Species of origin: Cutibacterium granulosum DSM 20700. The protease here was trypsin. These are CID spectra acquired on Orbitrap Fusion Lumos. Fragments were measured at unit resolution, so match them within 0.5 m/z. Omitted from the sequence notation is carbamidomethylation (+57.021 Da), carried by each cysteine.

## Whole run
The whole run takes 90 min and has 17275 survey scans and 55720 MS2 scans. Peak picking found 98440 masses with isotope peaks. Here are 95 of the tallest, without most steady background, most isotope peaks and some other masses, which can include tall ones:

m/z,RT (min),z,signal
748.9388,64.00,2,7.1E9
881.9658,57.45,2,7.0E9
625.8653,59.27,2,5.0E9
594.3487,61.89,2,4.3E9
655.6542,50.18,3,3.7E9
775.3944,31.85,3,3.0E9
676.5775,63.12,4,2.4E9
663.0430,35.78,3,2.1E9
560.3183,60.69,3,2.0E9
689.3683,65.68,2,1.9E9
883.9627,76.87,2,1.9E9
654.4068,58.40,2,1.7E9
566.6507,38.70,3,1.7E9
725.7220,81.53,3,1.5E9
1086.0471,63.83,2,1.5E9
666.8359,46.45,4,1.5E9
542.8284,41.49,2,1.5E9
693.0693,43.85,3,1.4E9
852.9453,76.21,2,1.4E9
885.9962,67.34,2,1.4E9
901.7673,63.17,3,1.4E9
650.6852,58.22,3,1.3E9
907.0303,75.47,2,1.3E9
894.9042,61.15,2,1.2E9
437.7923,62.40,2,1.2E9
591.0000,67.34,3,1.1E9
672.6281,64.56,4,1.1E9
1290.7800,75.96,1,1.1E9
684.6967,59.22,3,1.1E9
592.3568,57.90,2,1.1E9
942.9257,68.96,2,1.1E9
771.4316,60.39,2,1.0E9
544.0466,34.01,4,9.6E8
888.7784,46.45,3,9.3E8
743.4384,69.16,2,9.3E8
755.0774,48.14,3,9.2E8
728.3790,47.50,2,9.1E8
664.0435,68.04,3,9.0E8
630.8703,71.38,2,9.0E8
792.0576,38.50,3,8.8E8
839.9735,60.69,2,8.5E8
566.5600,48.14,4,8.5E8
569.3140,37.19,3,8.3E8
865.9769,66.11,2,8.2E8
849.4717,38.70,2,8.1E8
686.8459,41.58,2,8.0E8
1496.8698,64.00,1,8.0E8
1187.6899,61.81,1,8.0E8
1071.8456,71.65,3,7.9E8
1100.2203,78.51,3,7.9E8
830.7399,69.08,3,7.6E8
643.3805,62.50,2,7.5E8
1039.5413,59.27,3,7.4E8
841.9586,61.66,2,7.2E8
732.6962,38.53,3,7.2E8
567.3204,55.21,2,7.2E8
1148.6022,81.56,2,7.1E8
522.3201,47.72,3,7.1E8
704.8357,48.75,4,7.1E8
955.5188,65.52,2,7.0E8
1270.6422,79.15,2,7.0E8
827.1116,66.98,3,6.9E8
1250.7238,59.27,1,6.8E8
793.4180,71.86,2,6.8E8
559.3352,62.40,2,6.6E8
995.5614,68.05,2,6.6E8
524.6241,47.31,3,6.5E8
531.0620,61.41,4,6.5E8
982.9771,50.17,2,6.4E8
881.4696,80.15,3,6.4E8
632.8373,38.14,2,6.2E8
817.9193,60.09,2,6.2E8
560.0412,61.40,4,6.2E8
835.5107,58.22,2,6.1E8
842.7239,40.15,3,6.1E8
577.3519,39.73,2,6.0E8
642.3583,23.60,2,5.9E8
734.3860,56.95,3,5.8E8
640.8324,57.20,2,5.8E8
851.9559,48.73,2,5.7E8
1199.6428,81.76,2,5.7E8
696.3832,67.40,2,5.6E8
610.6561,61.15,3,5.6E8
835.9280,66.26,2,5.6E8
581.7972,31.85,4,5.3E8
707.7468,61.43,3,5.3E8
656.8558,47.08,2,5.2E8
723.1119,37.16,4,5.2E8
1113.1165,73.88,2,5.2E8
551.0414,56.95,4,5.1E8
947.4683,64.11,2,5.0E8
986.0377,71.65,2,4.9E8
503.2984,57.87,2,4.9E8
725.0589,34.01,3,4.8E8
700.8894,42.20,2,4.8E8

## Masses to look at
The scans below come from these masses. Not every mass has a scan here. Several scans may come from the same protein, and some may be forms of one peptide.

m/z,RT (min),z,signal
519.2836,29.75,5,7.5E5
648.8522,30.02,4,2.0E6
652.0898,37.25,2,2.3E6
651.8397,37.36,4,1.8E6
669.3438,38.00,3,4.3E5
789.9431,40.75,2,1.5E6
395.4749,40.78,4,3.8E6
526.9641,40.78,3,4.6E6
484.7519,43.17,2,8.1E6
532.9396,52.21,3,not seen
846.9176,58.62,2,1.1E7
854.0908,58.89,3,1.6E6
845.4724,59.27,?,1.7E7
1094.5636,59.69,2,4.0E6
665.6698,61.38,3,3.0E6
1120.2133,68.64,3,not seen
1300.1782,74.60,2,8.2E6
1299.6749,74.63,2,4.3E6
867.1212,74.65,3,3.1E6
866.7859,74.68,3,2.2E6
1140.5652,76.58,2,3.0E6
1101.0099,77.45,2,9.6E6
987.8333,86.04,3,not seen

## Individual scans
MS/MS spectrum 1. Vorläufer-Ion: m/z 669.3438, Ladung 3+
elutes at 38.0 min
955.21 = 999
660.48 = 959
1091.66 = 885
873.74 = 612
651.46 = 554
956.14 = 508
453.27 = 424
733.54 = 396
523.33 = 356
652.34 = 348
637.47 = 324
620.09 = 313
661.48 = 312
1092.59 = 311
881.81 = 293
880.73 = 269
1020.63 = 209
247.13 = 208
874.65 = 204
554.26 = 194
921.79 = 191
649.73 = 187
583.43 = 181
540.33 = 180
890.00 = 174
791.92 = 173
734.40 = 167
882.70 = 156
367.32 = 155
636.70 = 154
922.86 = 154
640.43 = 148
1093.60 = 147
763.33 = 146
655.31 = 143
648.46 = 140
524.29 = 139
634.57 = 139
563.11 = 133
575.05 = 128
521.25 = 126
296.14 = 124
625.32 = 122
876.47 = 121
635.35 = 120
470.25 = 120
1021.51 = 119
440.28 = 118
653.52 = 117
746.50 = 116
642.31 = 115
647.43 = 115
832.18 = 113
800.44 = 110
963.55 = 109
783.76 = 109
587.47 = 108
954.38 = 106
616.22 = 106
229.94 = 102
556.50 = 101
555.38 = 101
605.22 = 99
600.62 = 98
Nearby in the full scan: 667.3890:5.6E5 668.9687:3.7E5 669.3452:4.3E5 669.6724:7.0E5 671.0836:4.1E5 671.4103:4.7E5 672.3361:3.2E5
Fragment assignments: nothing assigned
Call: no reliable match

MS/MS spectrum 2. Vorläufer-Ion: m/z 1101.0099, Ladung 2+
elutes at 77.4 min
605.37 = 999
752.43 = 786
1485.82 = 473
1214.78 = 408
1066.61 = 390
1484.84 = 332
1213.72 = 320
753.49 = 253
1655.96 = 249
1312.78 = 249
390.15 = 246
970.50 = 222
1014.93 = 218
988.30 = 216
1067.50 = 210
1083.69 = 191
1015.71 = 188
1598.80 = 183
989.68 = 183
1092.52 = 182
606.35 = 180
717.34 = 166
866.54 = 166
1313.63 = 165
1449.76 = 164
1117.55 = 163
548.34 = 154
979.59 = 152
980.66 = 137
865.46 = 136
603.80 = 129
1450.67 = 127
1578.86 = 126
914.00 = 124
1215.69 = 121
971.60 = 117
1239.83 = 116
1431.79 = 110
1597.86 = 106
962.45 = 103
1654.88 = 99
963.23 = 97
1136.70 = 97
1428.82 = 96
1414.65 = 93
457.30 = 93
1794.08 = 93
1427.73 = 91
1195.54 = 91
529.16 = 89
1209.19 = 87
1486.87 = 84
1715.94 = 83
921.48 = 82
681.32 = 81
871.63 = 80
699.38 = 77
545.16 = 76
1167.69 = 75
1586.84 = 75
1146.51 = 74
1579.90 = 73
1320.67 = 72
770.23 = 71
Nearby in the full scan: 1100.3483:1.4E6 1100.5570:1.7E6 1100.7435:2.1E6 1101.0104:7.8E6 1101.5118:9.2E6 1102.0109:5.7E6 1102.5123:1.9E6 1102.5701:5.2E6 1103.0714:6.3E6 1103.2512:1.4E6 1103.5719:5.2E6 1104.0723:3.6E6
Fragment assignments: y4 (390.15) | y6 (548.34) | y7 (605.37) | y8 (752.43) | y9 (865.46) | y10 (979.59) | y11 (1066.61) | y12 (1213.72) | y13 (1312.78) | y14 (1427.73) | y15 (1484.84) | y16 (1597.86) | y17 (1654.88) | y19++ (914.00) | b8 (717.34) | b15 (1449.76) | b6-H2O (529.16) | b8-H2O (699.38) | b11-H2O (970.50) | b12-H2O (1117.55) | b15-H2O (1431.79) | b16-H2O (1578.86) | y10-NH3 or y20-H2O++ (962.45) | y7 isotope (606.35) | y8 isotope (753.49) | b11-H2O isotope (971.60) | y11 isotope (1067.50) | y13 isotope (1313.63) | y14 isotope (1428.82) | b15 isotope (1450.67)
Call: TASN[Deamidated]GDGLGDVFSNLFGSAGSAR
How sure: 0.95

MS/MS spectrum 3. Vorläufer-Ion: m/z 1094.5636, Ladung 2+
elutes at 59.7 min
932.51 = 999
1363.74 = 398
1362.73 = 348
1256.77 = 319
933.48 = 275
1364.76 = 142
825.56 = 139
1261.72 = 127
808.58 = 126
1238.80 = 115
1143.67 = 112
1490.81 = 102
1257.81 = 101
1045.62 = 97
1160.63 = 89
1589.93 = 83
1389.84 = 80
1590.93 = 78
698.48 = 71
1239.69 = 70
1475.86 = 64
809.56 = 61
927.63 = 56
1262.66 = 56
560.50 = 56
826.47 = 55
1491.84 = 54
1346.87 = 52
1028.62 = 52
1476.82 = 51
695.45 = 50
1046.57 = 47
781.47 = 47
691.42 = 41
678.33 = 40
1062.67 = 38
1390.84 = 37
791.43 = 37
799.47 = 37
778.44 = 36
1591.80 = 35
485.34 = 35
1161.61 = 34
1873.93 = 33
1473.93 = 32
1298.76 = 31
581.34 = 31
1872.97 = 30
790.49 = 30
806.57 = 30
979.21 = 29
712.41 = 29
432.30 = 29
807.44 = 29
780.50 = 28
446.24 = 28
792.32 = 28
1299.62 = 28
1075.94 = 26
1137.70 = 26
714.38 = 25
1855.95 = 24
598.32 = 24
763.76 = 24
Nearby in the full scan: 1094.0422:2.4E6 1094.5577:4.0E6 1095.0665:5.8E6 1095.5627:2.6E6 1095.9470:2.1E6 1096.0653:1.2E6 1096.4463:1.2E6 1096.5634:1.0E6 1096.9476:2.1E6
Fragment assignments: y4 (432.30) | y5 (560.50) | y6 (691.42) | y7 (778.44) | y9 (932.51) | y10 (1045.62) | y11 (1160.63) | y12 (1261.72) | y13 (1389.84) | y13++ (695.45) | y14 (1490.81) | b7 (698.48) | b8 (799.47) | b9 (927.63) | b11 (1143.67) | b12 (1256.77) | b8-H2O (781.47) | b12-H2O (1238.80) | a19 (1872.97) | y9 isotope (933.48) | y10 isotope (1046.57) | y11 isotope (1161.61) | b12 isotope (1257.81) | y12 isotope (1262.66) | y13 isotope (1390.84) | y14 isotope (1491.84)
Call: IVVTGDITQTDLPGSMQSGLR
How sure: 0.90

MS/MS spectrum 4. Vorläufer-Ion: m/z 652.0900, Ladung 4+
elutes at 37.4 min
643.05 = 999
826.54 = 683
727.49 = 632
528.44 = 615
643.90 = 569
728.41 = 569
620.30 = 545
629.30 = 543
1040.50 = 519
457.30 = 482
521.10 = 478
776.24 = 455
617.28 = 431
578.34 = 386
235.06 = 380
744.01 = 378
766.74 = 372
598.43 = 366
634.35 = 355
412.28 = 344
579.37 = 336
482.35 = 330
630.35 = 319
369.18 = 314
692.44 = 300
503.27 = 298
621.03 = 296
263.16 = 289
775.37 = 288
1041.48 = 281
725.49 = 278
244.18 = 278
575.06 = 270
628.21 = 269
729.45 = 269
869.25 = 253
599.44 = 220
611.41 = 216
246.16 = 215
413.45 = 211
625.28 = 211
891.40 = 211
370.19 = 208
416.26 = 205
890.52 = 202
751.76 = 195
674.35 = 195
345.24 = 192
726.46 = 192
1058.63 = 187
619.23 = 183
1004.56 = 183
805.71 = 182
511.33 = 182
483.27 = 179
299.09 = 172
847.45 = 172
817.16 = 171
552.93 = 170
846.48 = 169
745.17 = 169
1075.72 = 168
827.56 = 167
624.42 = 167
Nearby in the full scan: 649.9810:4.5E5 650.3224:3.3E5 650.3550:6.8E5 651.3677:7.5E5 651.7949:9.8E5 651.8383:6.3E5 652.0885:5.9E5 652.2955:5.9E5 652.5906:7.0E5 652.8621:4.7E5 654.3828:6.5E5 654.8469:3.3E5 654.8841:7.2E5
Fragment assignments: y2 (244.18) | y4 (412.28) | y5 (511.33) | y6 (598.43) | y7 (727.49) | y8 (826.54) | y10++ (528.44) | y14++ (751.76) | y17+++ (617.28) | y20+++ (744.01) | b2 (263.16) | b5 (628.21) | b13++ (775.37) | b14-H2O++ (817.16) | a2 (235.06) | y8 isotope (827.56)
Call: DFLHDKLPHTDTETKVESVPAPK via the M+1 peak
How sure: 0.99

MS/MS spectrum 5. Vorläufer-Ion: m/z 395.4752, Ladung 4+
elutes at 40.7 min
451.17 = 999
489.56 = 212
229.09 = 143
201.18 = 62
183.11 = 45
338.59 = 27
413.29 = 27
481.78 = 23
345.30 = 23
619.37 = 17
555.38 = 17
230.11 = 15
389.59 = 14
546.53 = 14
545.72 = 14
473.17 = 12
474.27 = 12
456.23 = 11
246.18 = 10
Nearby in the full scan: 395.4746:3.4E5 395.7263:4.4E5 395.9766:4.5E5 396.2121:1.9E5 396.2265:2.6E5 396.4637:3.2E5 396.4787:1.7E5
Fragment assignments: y11+++ (451.17) | b2 (229.09) | a2 (201.18) | y8++ or y12+++ (489.56)
Call: IDPYLRPLHDALR
How sure: 0.90

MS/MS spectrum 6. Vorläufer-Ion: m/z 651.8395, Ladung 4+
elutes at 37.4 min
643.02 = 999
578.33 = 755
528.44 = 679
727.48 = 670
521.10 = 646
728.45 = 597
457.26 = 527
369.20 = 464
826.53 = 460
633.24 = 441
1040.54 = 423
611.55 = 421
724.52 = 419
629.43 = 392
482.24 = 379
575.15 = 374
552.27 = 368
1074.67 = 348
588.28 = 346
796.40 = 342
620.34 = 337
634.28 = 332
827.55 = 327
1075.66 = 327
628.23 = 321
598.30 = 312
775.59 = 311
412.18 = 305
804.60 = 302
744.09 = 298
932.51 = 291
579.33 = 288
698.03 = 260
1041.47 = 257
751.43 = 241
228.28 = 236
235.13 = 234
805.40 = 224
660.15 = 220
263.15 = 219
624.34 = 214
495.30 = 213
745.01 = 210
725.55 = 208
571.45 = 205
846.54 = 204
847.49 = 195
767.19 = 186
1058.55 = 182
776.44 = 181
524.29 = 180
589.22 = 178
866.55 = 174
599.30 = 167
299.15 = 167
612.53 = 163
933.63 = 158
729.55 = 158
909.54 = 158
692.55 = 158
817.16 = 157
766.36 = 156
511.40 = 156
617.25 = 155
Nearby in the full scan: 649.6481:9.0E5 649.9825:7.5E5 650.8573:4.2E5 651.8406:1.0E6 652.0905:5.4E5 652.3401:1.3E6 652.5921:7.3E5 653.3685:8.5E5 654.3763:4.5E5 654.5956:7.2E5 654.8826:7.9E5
Fragment assignments: y4 (412.18) | y5 (511.40) | y6 (598.30) | y7 (727.48) | y8 (826.53) | y14++ (751.43) | y17+++ (617.25) | y20+++ (744.09) | b2 (263.15) | b5 (628.23) | b9++ (552.27) | b13++ (775.59) | b4-H2O (495.30) | b14-H2O++ (817.16) | a2 (235.13)
Call: DFLHDKLPHTDTETKVESVPAPK
How sure: 0.99

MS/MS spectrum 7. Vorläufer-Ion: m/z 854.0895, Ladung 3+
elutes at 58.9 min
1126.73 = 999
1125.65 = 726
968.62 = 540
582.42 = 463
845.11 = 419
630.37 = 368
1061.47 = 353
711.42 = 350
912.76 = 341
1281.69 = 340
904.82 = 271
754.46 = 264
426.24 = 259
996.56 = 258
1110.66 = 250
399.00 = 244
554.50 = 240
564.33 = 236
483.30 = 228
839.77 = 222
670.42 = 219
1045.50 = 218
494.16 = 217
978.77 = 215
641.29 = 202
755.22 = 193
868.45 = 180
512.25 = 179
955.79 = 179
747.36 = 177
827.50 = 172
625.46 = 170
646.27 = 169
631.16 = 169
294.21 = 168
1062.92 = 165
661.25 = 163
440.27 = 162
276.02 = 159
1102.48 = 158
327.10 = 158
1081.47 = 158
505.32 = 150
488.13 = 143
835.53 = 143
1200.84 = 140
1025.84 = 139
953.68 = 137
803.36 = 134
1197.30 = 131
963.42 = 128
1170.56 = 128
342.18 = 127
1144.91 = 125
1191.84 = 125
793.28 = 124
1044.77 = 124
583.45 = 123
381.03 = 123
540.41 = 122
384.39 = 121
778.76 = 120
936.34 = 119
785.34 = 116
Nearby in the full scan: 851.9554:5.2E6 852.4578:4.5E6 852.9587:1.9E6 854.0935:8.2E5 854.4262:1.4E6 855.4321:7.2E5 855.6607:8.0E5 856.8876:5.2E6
Fragment assignments: nothing assigned
Call: no peptide assigned

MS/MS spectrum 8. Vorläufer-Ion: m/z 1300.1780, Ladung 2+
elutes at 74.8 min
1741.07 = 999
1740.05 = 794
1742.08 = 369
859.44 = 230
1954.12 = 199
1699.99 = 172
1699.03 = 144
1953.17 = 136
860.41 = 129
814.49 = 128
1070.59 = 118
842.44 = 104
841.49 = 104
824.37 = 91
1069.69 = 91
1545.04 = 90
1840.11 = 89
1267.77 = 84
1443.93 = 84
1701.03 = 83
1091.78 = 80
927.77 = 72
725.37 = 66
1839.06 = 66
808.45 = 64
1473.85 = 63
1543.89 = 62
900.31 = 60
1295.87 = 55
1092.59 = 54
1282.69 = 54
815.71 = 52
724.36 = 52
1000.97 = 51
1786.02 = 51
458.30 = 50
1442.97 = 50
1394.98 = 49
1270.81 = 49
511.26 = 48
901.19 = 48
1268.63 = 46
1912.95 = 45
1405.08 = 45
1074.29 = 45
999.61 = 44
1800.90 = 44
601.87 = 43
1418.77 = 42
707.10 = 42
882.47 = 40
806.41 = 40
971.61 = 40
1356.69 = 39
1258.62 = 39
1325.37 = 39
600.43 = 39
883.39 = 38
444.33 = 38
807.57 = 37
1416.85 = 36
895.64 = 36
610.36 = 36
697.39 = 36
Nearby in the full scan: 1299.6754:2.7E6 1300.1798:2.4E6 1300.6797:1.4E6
Fragment assignments: y4 (458.30) | y8 (814.49) | y9 (927.77) | y11 (1069.69) | y13 (1295.87) | y14 (1442.97) | y15 (1543.89) | y17 (1740.05) | y18 (1839.06) | y19 (1953.17) | b9 (859.44) | b20 (1912.95) | b9-H2O (841.49) | b9-NH3 (842.44) | b9 isotope (860.41) | y17 isotope (1741.07) | y18 isotope (1840.11) | y19 isotope (1954.12)
Call: DGSSVTVNVPVTFPEAALGAEVSVPR via the M+1 peak
How sure: 0.90

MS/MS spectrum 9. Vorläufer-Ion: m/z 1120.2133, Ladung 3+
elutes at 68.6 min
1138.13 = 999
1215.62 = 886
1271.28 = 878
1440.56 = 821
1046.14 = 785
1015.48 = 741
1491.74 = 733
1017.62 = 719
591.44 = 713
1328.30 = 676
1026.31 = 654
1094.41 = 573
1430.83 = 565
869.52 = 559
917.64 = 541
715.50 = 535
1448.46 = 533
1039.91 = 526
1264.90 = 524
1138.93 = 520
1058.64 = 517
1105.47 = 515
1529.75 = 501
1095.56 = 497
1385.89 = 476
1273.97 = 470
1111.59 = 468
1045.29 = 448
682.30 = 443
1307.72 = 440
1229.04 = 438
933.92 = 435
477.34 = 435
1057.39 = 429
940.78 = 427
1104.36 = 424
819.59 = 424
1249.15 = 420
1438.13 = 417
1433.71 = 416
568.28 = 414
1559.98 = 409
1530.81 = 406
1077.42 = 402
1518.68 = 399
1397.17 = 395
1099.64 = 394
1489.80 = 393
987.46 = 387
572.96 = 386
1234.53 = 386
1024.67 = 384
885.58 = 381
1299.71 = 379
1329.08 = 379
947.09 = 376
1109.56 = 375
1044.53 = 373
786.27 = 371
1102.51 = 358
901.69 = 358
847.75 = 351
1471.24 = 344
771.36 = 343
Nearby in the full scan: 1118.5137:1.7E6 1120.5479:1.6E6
Fragment assignments: nothing assigned
Call: unidentified

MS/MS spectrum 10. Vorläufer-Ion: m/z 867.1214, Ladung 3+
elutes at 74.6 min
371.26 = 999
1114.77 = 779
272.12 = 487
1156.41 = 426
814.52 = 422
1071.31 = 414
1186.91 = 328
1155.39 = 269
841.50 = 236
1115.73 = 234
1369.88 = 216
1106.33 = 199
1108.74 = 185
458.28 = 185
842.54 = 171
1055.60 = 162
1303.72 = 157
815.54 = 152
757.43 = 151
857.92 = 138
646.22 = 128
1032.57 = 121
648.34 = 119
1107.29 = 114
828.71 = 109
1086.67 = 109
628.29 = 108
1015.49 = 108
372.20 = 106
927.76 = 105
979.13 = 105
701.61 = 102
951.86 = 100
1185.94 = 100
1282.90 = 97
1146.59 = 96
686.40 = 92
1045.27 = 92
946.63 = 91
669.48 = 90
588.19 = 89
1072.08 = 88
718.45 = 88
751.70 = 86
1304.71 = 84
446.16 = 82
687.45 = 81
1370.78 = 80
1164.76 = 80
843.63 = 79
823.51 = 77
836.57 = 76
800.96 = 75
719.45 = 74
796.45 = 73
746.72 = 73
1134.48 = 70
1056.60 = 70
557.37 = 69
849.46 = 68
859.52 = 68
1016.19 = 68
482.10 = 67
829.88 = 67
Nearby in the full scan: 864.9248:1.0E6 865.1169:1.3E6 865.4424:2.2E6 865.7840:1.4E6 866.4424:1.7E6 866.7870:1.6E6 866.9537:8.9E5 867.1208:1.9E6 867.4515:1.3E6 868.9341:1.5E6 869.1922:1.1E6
Fragment assignments: y2 (272.12) | y3 (371.26) | y4 (458.28) | y5 (557.37) | y6 (686.40) | y7 (757.43) | y8 (814.52) | y9 (927.76) | y13++ (648.34) | b5 (446.16) | b7 (646.22) | b9 (859.52) | b11 (1055.60) | b12 (1156.41) | b13 (1303.72) | b16++ (800.96) | b17++ (836.57) | b22++ (1071.31) | b23++ (1114.77) | y8-H2O (796.45) | b7-H2O (628.29) | b9-H2O (841.50) | y3 isotope (372.20) | y8 isotope (815.54) | b11 isotope (1056.60) | b13 isotope (1304.71)
Call: DGSSVTVNVPVTFPEAALGAEVSVPR via the M+1 peak
How sure: 0.99

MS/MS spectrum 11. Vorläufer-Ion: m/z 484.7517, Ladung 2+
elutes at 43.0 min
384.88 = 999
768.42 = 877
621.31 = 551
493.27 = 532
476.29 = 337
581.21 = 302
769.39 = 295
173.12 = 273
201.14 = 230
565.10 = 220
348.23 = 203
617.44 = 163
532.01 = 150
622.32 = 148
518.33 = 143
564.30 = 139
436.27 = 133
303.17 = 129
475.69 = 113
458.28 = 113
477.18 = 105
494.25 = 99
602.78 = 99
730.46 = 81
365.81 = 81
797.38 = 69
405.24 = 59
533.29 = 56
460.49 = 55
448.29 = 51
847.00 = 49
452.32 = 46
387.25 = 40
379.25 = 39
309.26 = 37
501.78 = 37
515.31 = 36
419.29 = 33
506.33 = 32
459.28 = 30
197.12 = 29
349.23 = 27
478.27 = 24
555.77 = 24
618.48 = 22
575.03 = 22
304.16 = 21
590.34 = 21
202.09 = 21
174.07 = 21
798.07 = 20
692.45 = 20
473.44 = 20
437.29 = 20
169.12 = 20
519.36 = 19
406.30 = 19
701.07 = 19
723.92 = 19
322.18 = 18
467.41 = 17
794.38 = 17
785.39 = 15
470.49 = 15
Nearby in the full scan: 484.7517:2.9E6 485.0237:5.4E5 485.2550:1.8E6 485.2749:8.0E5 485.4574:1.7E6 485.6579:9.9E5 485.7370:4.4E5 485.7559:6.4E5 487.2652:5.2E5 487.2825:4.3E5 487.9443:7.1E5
Fragment assignments: y2 (322.18) | y3 (379.25) | y4 (436.27) | y5 (493.27) | y6 (564.30) | y7 (621.31) | y8 (768.42) | y8++ (384.88) | b2 (201.14) | b3 (348.23) | b4 (405.24) | b6 (533.29) | b7 (590.34) | b9 (794.38) | y4-NH3 (419.29) | b4-H2O (387.25) | b5-H2O (458.28) | b6-H2O (515.31) | a2 (173.12) | a5 (448.29) | precursor-H2O++ (475.69) | b4 isotope (406.30) | y4 isotope (437.29) | b5-H2O isotope (459.28) | y5 isotope (494.25) | y7 isotope (622.32) | y8 isotope (769.39)
Call: SLFGAGGGFR
How sure: 0.99

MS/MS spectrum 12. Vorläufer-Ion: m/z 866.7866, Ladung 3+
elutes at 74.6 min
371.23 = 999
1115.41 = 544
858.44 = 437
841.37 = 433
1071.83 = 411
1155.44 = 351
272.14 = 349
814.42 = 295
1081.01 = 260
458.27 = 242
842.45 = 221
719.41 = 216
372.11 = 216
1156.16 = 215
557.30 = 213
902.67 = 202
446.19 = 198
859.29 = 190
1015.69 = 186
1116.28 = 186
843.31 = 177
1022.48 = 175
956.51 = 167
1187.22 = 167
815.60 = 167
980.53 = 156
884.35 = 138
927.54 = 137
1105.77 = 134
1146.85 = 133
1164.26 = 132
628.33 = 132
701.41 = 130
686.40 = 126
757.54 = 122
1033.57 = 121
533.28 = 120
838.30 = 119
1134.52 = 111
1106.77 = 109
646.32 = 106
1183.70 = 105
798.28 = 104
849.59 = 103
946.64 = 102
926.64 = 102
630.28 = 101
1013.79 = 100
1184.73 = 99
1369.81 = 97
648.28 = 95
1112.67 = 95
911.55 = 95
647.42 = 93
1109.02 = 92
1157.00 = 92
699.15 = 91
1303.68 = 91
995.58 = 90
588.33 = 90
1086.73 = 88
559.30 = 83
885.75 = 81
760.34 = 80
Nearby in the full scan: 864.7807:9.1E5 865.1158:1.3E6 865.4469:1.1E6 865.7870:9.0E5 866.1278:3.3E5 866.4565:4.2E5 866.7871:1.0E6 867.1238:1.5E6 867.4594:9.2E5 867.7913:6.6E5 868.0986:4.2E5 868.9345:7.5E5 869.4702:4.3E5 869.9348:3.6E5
Fragment assignments: y2 (272.14) | y3 (371.23) | y4 (458.27) | y5 (557.30) | y6 (686.40) | y7 (757.54) | y8 (814.42) | y9 (927.54) | y13++ (648.28) | b5 (446.19) | b7 (646.32) | b8 (760.34) | b10 (956.51) | b13 (1303.68) | b24++ (1164.26) | y10-H2O (980.53) | b7-H2O (628.33) | b9-H2O (841.37) | b23-H2O++ (1105.77) | b24-H2O++ (1155.44) | y3 isotope (372.11) | y8 isotope (815.60) | b9-H2O isotope (842.45)
Call: DGSSVTVNVPVTFPEAALGAEVSVPR
How sure: 0.99

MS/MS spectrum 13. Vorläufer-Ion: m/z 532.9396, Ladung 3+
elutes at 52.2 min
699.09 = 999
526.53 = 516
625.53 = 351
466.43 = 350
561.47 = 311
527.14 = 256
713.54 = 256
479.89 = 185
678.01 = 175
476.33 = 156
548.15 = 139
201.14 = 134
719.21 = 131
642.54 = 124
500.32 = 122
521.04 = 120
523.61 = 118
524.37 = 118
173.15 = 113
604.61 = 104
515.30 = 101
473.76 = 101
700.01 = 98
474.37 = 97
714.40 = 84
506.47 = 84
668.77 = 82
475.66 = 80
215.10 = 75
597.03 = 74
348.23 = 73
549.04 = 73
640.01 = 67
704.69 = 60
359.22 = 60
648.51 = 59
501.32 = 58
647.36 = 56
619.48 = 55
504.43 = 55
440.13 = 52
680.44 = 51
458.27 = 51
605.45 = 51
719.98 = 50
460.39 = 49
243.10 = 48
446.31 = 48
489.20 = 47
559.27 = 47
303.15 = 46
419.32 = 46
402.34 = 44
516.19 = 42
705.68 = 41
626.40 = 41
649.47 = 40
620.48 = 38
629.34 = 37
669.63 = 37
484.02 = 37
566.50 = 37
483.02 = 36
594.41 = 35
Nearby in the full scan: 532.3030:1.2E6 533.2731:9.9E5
Against scan 11, this peptide measures about 628.31 Da heavier. Shared peaks include scan 11's b2 and b3. Moved by the same mass, divided by the ion's charge: scan 11's y8++ to 699.09 (y15++ here).
Fragment assignments: y6 (500.32) | y8++ (402.34) | y12++ (561.47) | y13++ (597.03) | y14++ (625.53) | y15++ (699.09) | y15+++ (466.43) | b2 (201.14) | b3 (348.23) | b5-H2O (458.27) | b6-H2O (515.30) | a2 (173.15) | y9++ or b10++ (475.66) | precursor-H2O+++ (527.14) | b6-H2O isotope (516.19)
Call: SLFGAGGGFRFPGGGGR
How sure: 0.99

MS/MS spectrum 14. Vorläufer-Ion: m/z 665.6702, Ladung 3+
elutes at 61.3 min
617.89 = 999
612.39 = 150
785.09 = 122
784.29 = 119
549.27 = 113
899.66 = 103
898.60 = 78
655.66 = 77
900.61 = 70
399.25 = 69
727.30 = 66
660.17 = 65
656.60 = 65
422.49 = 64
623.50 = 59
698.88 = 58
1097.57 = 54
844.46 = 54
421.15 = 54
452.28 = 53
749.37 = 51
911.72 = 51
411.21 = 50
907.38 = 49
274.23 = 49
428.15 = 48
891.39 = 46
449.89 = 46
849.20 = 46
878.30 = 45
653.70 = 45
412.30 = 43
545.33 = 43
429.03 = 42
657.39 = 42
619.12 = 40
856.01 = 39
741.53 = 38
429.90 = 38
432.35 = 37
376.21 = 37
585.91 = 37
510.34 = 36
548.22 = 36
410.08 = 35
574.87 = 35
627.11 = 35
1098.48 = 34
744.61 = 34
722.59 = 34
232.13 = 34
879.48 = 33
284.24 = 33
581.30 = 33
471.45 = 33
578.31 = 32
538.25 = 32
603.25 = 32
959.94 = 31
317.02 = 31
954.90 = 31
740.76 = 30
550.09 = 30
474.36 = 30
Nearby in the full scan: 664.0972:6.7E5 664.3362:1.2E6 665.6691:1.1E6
Fragment assignments: y2 (274.23) | y3 (411.21) | y4 (510.34) | y5 (623.50) | y6 (722.59) | y10++ (585.91) | y18+++ (617.89) | b5 (428.15) | y15++ or b17-H2O++ (784.29)
Call: GSPGEN[Deamidated]GGPAGDLYVLVHVR
How sure: 0.30

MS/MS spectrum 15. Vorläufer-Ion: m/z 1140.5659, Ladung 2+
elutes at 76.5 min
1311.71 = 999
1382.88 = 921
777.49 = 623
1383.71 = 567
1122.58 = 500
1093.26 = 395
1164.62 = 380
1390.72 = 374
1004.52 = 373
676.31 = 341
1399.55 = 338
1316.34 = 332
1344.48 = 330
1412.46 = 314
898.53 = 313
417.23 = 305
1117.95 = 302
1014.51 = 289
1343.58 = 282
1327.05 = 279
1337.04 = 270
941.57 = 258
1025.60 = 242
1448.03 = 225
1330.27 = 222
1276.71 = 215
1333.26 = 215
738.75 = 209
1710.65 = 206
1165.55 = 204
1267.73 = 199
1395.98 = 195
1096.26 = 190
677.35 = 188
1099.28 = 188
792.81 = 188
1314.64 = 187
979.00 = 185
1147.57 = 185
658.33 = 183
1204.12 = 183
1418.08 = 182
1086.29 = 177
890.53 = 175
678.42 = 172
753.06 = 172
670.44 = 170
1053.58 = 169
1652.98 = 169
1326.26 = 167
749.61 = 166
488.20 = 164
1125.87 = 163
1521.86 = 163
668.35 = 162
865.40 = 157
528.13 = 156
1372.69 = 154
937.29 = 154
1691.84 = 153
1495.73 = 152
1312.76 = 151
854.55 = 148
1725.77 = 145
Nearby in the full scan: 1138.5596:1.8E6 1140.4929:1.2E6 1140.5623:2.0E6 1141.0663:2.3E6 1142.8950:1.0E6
Fragment assignments: y4 (488.20) | y6 (676.31) | y7 (777.49) | y8 (890.53) | y9 (1004.52) | y10 (1164.62) | y11 (1311.71) | y12 (1382.88) | y13 (1495.73) | y15 (1725.77) | b7 (670.44) | b9 (898.53) | b12 (1276.71) | b13 (1390.72) | b16 (1691.84) | y6-H2O (658.33) | y10-NH3 (1147.57) | b13-H2O (1372.69) | y17++ or a10 (941.57) | y6 isotope (677.35) | y10 isotope (1165.55) | y11 isotope (1312.76) | y12 isotope (1383.71)
Call: GILDGVDDIAFCNLTSTDVVR
How sure: 0.99

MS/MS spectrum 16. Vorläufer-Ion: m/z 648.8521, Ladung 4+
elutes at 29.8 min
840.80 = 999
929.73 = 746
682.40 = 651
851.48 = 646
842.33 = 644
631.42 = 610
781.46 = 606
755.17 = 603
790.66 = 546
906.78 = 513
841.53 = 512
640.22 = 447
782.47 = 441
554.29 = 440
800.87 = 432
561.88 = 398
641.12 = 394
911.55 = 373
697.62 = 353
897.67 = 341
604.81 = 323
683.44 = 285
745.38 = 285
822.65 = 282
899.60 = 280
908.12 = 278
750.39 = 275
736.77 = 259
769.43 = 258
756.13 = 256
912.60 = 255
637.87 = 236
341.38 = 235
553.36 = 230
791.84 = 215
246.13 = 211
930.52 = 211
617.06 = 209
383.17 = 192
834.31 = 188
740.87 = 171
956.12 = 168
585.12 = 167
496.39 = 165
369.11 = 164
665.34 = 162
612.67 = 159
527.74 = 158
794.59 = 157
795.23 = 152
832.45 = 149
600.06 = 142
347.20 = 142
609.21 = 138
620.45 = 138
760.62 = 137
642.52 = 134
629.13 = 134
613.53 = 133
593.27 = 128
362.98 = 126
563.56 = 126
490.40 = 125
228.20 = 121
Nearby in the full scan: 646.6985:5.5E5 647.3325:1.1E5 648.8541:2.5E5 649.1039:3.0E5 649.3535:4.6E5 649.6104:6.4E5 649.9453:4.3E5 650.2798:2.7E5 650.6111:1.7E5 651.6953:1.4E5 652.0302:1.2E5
Fragment assignments: y12++ (697.62) | y13++ (755.17) | y14++ (790.66) | y15++ (840.80) | y16++ (906.78) | y16+++ (604.81) | y17++ (956.12) | y17+++ (637.87) | b6 (554.29) | b7 (682.40) | b8 (781.46) | y4-NH3 (496.39) | b4-NH3 (369.11) | b7-NH3 (665.34) | b7 isotope (683.44)
Call: KGEAPAQVMTADIISHHGHVIRPK
How sure: 0.90

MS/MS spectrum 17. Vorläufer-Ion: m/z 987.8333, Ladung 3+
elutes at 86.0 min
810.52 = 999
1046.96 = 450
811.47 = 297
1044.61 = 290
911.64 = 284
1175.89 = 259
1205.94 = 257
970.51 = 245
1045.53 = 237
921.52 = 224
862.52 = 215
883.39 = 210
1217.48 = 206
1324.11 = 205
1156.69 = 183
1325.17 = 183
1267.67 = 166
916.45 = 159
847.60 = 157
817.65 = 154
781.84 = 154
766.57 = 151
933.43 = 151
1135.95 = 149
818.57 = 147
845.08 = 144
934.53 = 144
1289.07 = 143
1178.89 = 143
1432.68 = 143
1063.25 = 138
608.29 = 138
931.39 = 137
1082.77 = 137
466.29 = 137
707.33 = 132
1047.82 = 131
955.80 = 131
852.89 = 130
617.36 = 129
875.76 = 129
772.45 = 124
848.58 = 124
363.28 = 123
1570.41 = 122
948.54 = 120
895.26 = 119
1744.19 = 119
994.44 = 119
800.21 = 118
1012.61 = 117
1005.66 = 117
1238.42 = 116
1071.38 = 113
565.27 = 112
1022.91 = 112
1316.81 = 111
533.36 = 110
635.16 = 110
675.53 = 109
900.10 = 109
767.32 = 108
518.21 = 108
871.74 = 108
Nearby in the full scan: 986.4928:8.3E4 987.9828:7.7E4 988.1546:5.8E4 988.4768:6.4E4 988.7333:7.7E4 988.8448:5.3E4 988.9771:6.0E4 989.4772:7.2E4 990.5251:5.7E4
Fragment assignments: nothing assigned
Call: no reliable match

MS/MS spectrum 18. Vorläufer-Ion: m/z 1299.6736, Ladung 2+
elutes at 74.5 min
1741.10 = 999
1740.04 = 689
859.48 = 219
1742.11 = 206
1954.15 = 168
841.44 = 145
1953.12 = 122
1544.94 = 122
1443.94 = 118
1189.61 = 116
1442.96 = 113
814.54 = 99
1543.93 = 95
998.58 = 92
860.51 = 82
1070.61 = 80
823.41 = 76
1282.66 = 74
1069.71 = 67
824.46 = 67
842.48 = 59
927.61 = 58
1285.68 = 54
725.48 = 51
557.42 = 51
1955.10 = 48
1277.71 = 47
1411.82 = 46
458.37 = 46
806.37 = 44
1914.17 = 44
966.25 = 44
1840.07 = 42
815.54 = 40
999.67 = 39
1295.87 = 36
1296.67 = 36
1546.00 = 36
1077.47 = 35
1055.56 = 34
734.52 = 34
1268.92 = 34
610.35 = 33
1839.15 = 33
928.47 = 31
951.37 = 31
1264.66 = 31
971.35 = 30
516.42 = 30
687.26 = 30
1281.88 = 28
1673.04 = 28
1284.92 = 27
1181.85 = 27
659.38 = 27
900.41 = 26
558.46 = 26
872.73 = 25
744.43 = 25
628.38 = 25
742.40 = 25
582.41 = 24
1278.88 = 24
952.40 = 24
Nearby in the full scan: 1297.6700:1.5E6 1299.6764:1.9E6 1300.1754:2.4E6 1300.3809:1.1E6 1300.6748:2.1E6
The same neutral mass as scan 12, at another charge and at about the same time. Shared peaks include scan 12's y4, y5, y8 and y9.
Fragment assignments: y4 (458.37) | y5 (557.42) | y8 (814.54) | y9 (927.61) | y10 (998.58) | y11 (1069.71) | y13 (1295.87) | y14 (1442.96) | y15 (1543.93) | y17 (1740.04) | y18 (1839.15) | y19 (1953.12) | b9 (859.48) | b11 (1055.56) | y13-H2O (1277.71) | b7-H2O (628.38) | b8-H2O (742.40) | b9-H2O (841.44) | b13-H2O (1285.68) | y8 isotope (815.54) | b9 isotope (860.51) | y10 isotope (999.67) | y13-H2O isotope (1278.88) | y14 isotope (1443.94) | y18 isotope (1840.07) | y19 isotope (1954.15)
Call: DGSSVTVNVPVTFPEAALGAEVSVPR
How sure: 0.99

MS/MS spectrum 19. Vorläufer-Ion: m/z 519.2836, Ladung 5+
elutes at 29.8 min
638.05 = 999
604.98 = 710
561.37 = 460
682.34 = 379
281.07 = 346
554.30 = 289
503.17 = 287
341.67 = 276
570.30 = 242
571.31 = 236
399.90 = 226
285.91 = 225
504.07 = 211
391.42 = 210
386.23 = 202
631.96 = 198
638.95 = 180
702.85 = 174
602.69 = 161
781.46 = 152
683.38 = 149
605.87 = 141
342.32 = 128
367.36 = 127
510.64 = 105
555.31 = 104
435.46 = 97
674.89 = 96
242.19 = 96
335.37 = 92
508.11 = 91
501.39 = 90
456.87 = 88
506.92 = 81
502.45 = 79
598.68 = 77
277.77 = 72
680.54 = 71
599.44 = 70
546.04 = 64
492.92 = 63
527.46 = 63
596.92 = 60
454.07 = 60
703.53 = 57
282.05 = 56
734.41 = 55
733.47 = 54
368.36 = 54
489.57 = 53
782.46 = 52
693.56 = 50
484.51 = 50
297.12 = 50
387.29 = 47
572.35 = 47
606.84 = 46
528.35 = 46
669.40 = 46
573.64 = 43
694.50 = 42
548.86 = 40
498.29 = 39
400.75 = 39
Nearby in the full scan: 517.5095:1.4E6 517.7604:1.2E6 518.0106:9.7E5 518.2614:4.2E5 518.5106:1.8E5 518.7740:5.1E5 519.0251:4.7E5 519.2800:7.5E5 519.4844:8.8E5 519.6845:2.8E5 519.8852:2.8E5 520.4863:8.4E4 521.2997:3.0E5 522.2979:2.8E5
Same neutral mass as scan 16, in a different charge state and at about the same time. Shared peaks include that scan's b6, b7, b8, y16+++ and y17+++.
Fragment assignments: y15+++ (561.37) | y16+++ (604.98) | y17+++ (638.05) | b4 (386.23) | b5++ (242.19) | b6 (554.30) | b7 (682.34) | b7++ (341.67) | b8 (781.46) | b8++ (391.42) | b9++ (456.87) | b3-H2O (297.12) | b4 isotope (387.29) | b6 isotope (555.31) | b7 isotope (683.38) | b8 isotope (782.46)
Call: KGEAPAQVMTADIISHHGHVIRPK
How sure: 0.90

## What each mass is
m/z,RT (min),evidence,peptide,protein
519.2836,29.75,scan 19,KGEAPAQVMTADIISHHGHVIRPK,PhoH-like protein (U1FGV4)
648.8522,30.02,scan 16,KGEAPAQVMTADIISHHGHVIRPK,PhoH-like protein (U1FGV4)
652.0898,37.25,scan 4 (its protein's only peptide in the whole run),DFLHDKLPHTDTETKVESVPAPK via the M+1 peak,sdhA (rests on one peptide)
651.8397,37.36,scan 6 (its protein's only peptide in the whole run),DFLHDKLPHTDTETKVESVPAPK,sdhA (rests on one peptide)
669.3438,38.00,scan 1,unknown,-
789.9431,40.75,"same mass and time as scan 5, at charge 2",IDPYLRPLHDALR,PhoH-like protein (U1FGV4)
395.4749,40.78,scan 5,IDPYLRPLHDALR,PhoH-like protein (U1FGV4)
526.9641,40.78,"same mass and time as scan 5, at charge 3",IDPYLRPLHDALR,PhoH-like protein (U1FGV4)
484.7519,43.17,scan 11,SLFGAGGGFR,dnaJ
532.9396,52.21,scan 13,SLFGAGGGFRFPGGGGR,dnaJ
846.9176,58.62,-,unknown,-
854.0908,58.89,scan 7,unknown,-
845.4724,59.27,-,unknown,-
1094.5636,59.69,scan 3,IVVTGDITQTDLPGSMQSGLR,PhoH-like protein (U1FGV4)
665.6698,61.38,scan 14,GSPGEN[Deamidated]GGPAGDLYVLVHVR (only a guess),"dnaJ, if the peptide is right"
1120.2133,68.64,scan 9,unknown,-
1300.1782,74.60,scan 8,DGSSVTVNVPVTFPEAALGAEVSVPR via the M+1 peak,dnaJ
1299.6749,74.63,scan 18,DGSSVTVNVPVTFPEAALGAEVSVPR,dnaJ
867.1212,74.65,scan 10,DGSSVTVNVPVTFPEAALGAEVSVPR via the M+1 peak,dnaJ
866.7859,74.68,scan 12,DGSSVTVNVPVTFPEAALGAEVSVPR,dnaJ
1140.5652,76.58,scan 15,GILDGVDDIAFCNLTSTDVVR,PhoH-like protein (U1FGV4)
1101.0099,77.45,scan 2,TASN[Deamidated]GDGLGDVFSNLFGSAGSAR,dnaJ
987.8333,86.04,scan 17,unknown,-

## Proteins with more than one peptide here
- Scans 2, 8, 10, 11, 12, 13 and 18: 4 peptides of Chaperone protein DnaJ (dnaJ, U1FBP9). These scans cover residues 76-92, 104-126 and 281-306 of its 381 residues. Scan 14 may belong here too.
- Scans 3, 5, 15, 16 and 19: 4 peptides of PhoH-like protein (H641_00130, U1FGV4). These scans cover residues 77-100, 171-183, 244-264 and 268-288 of its 355 residues.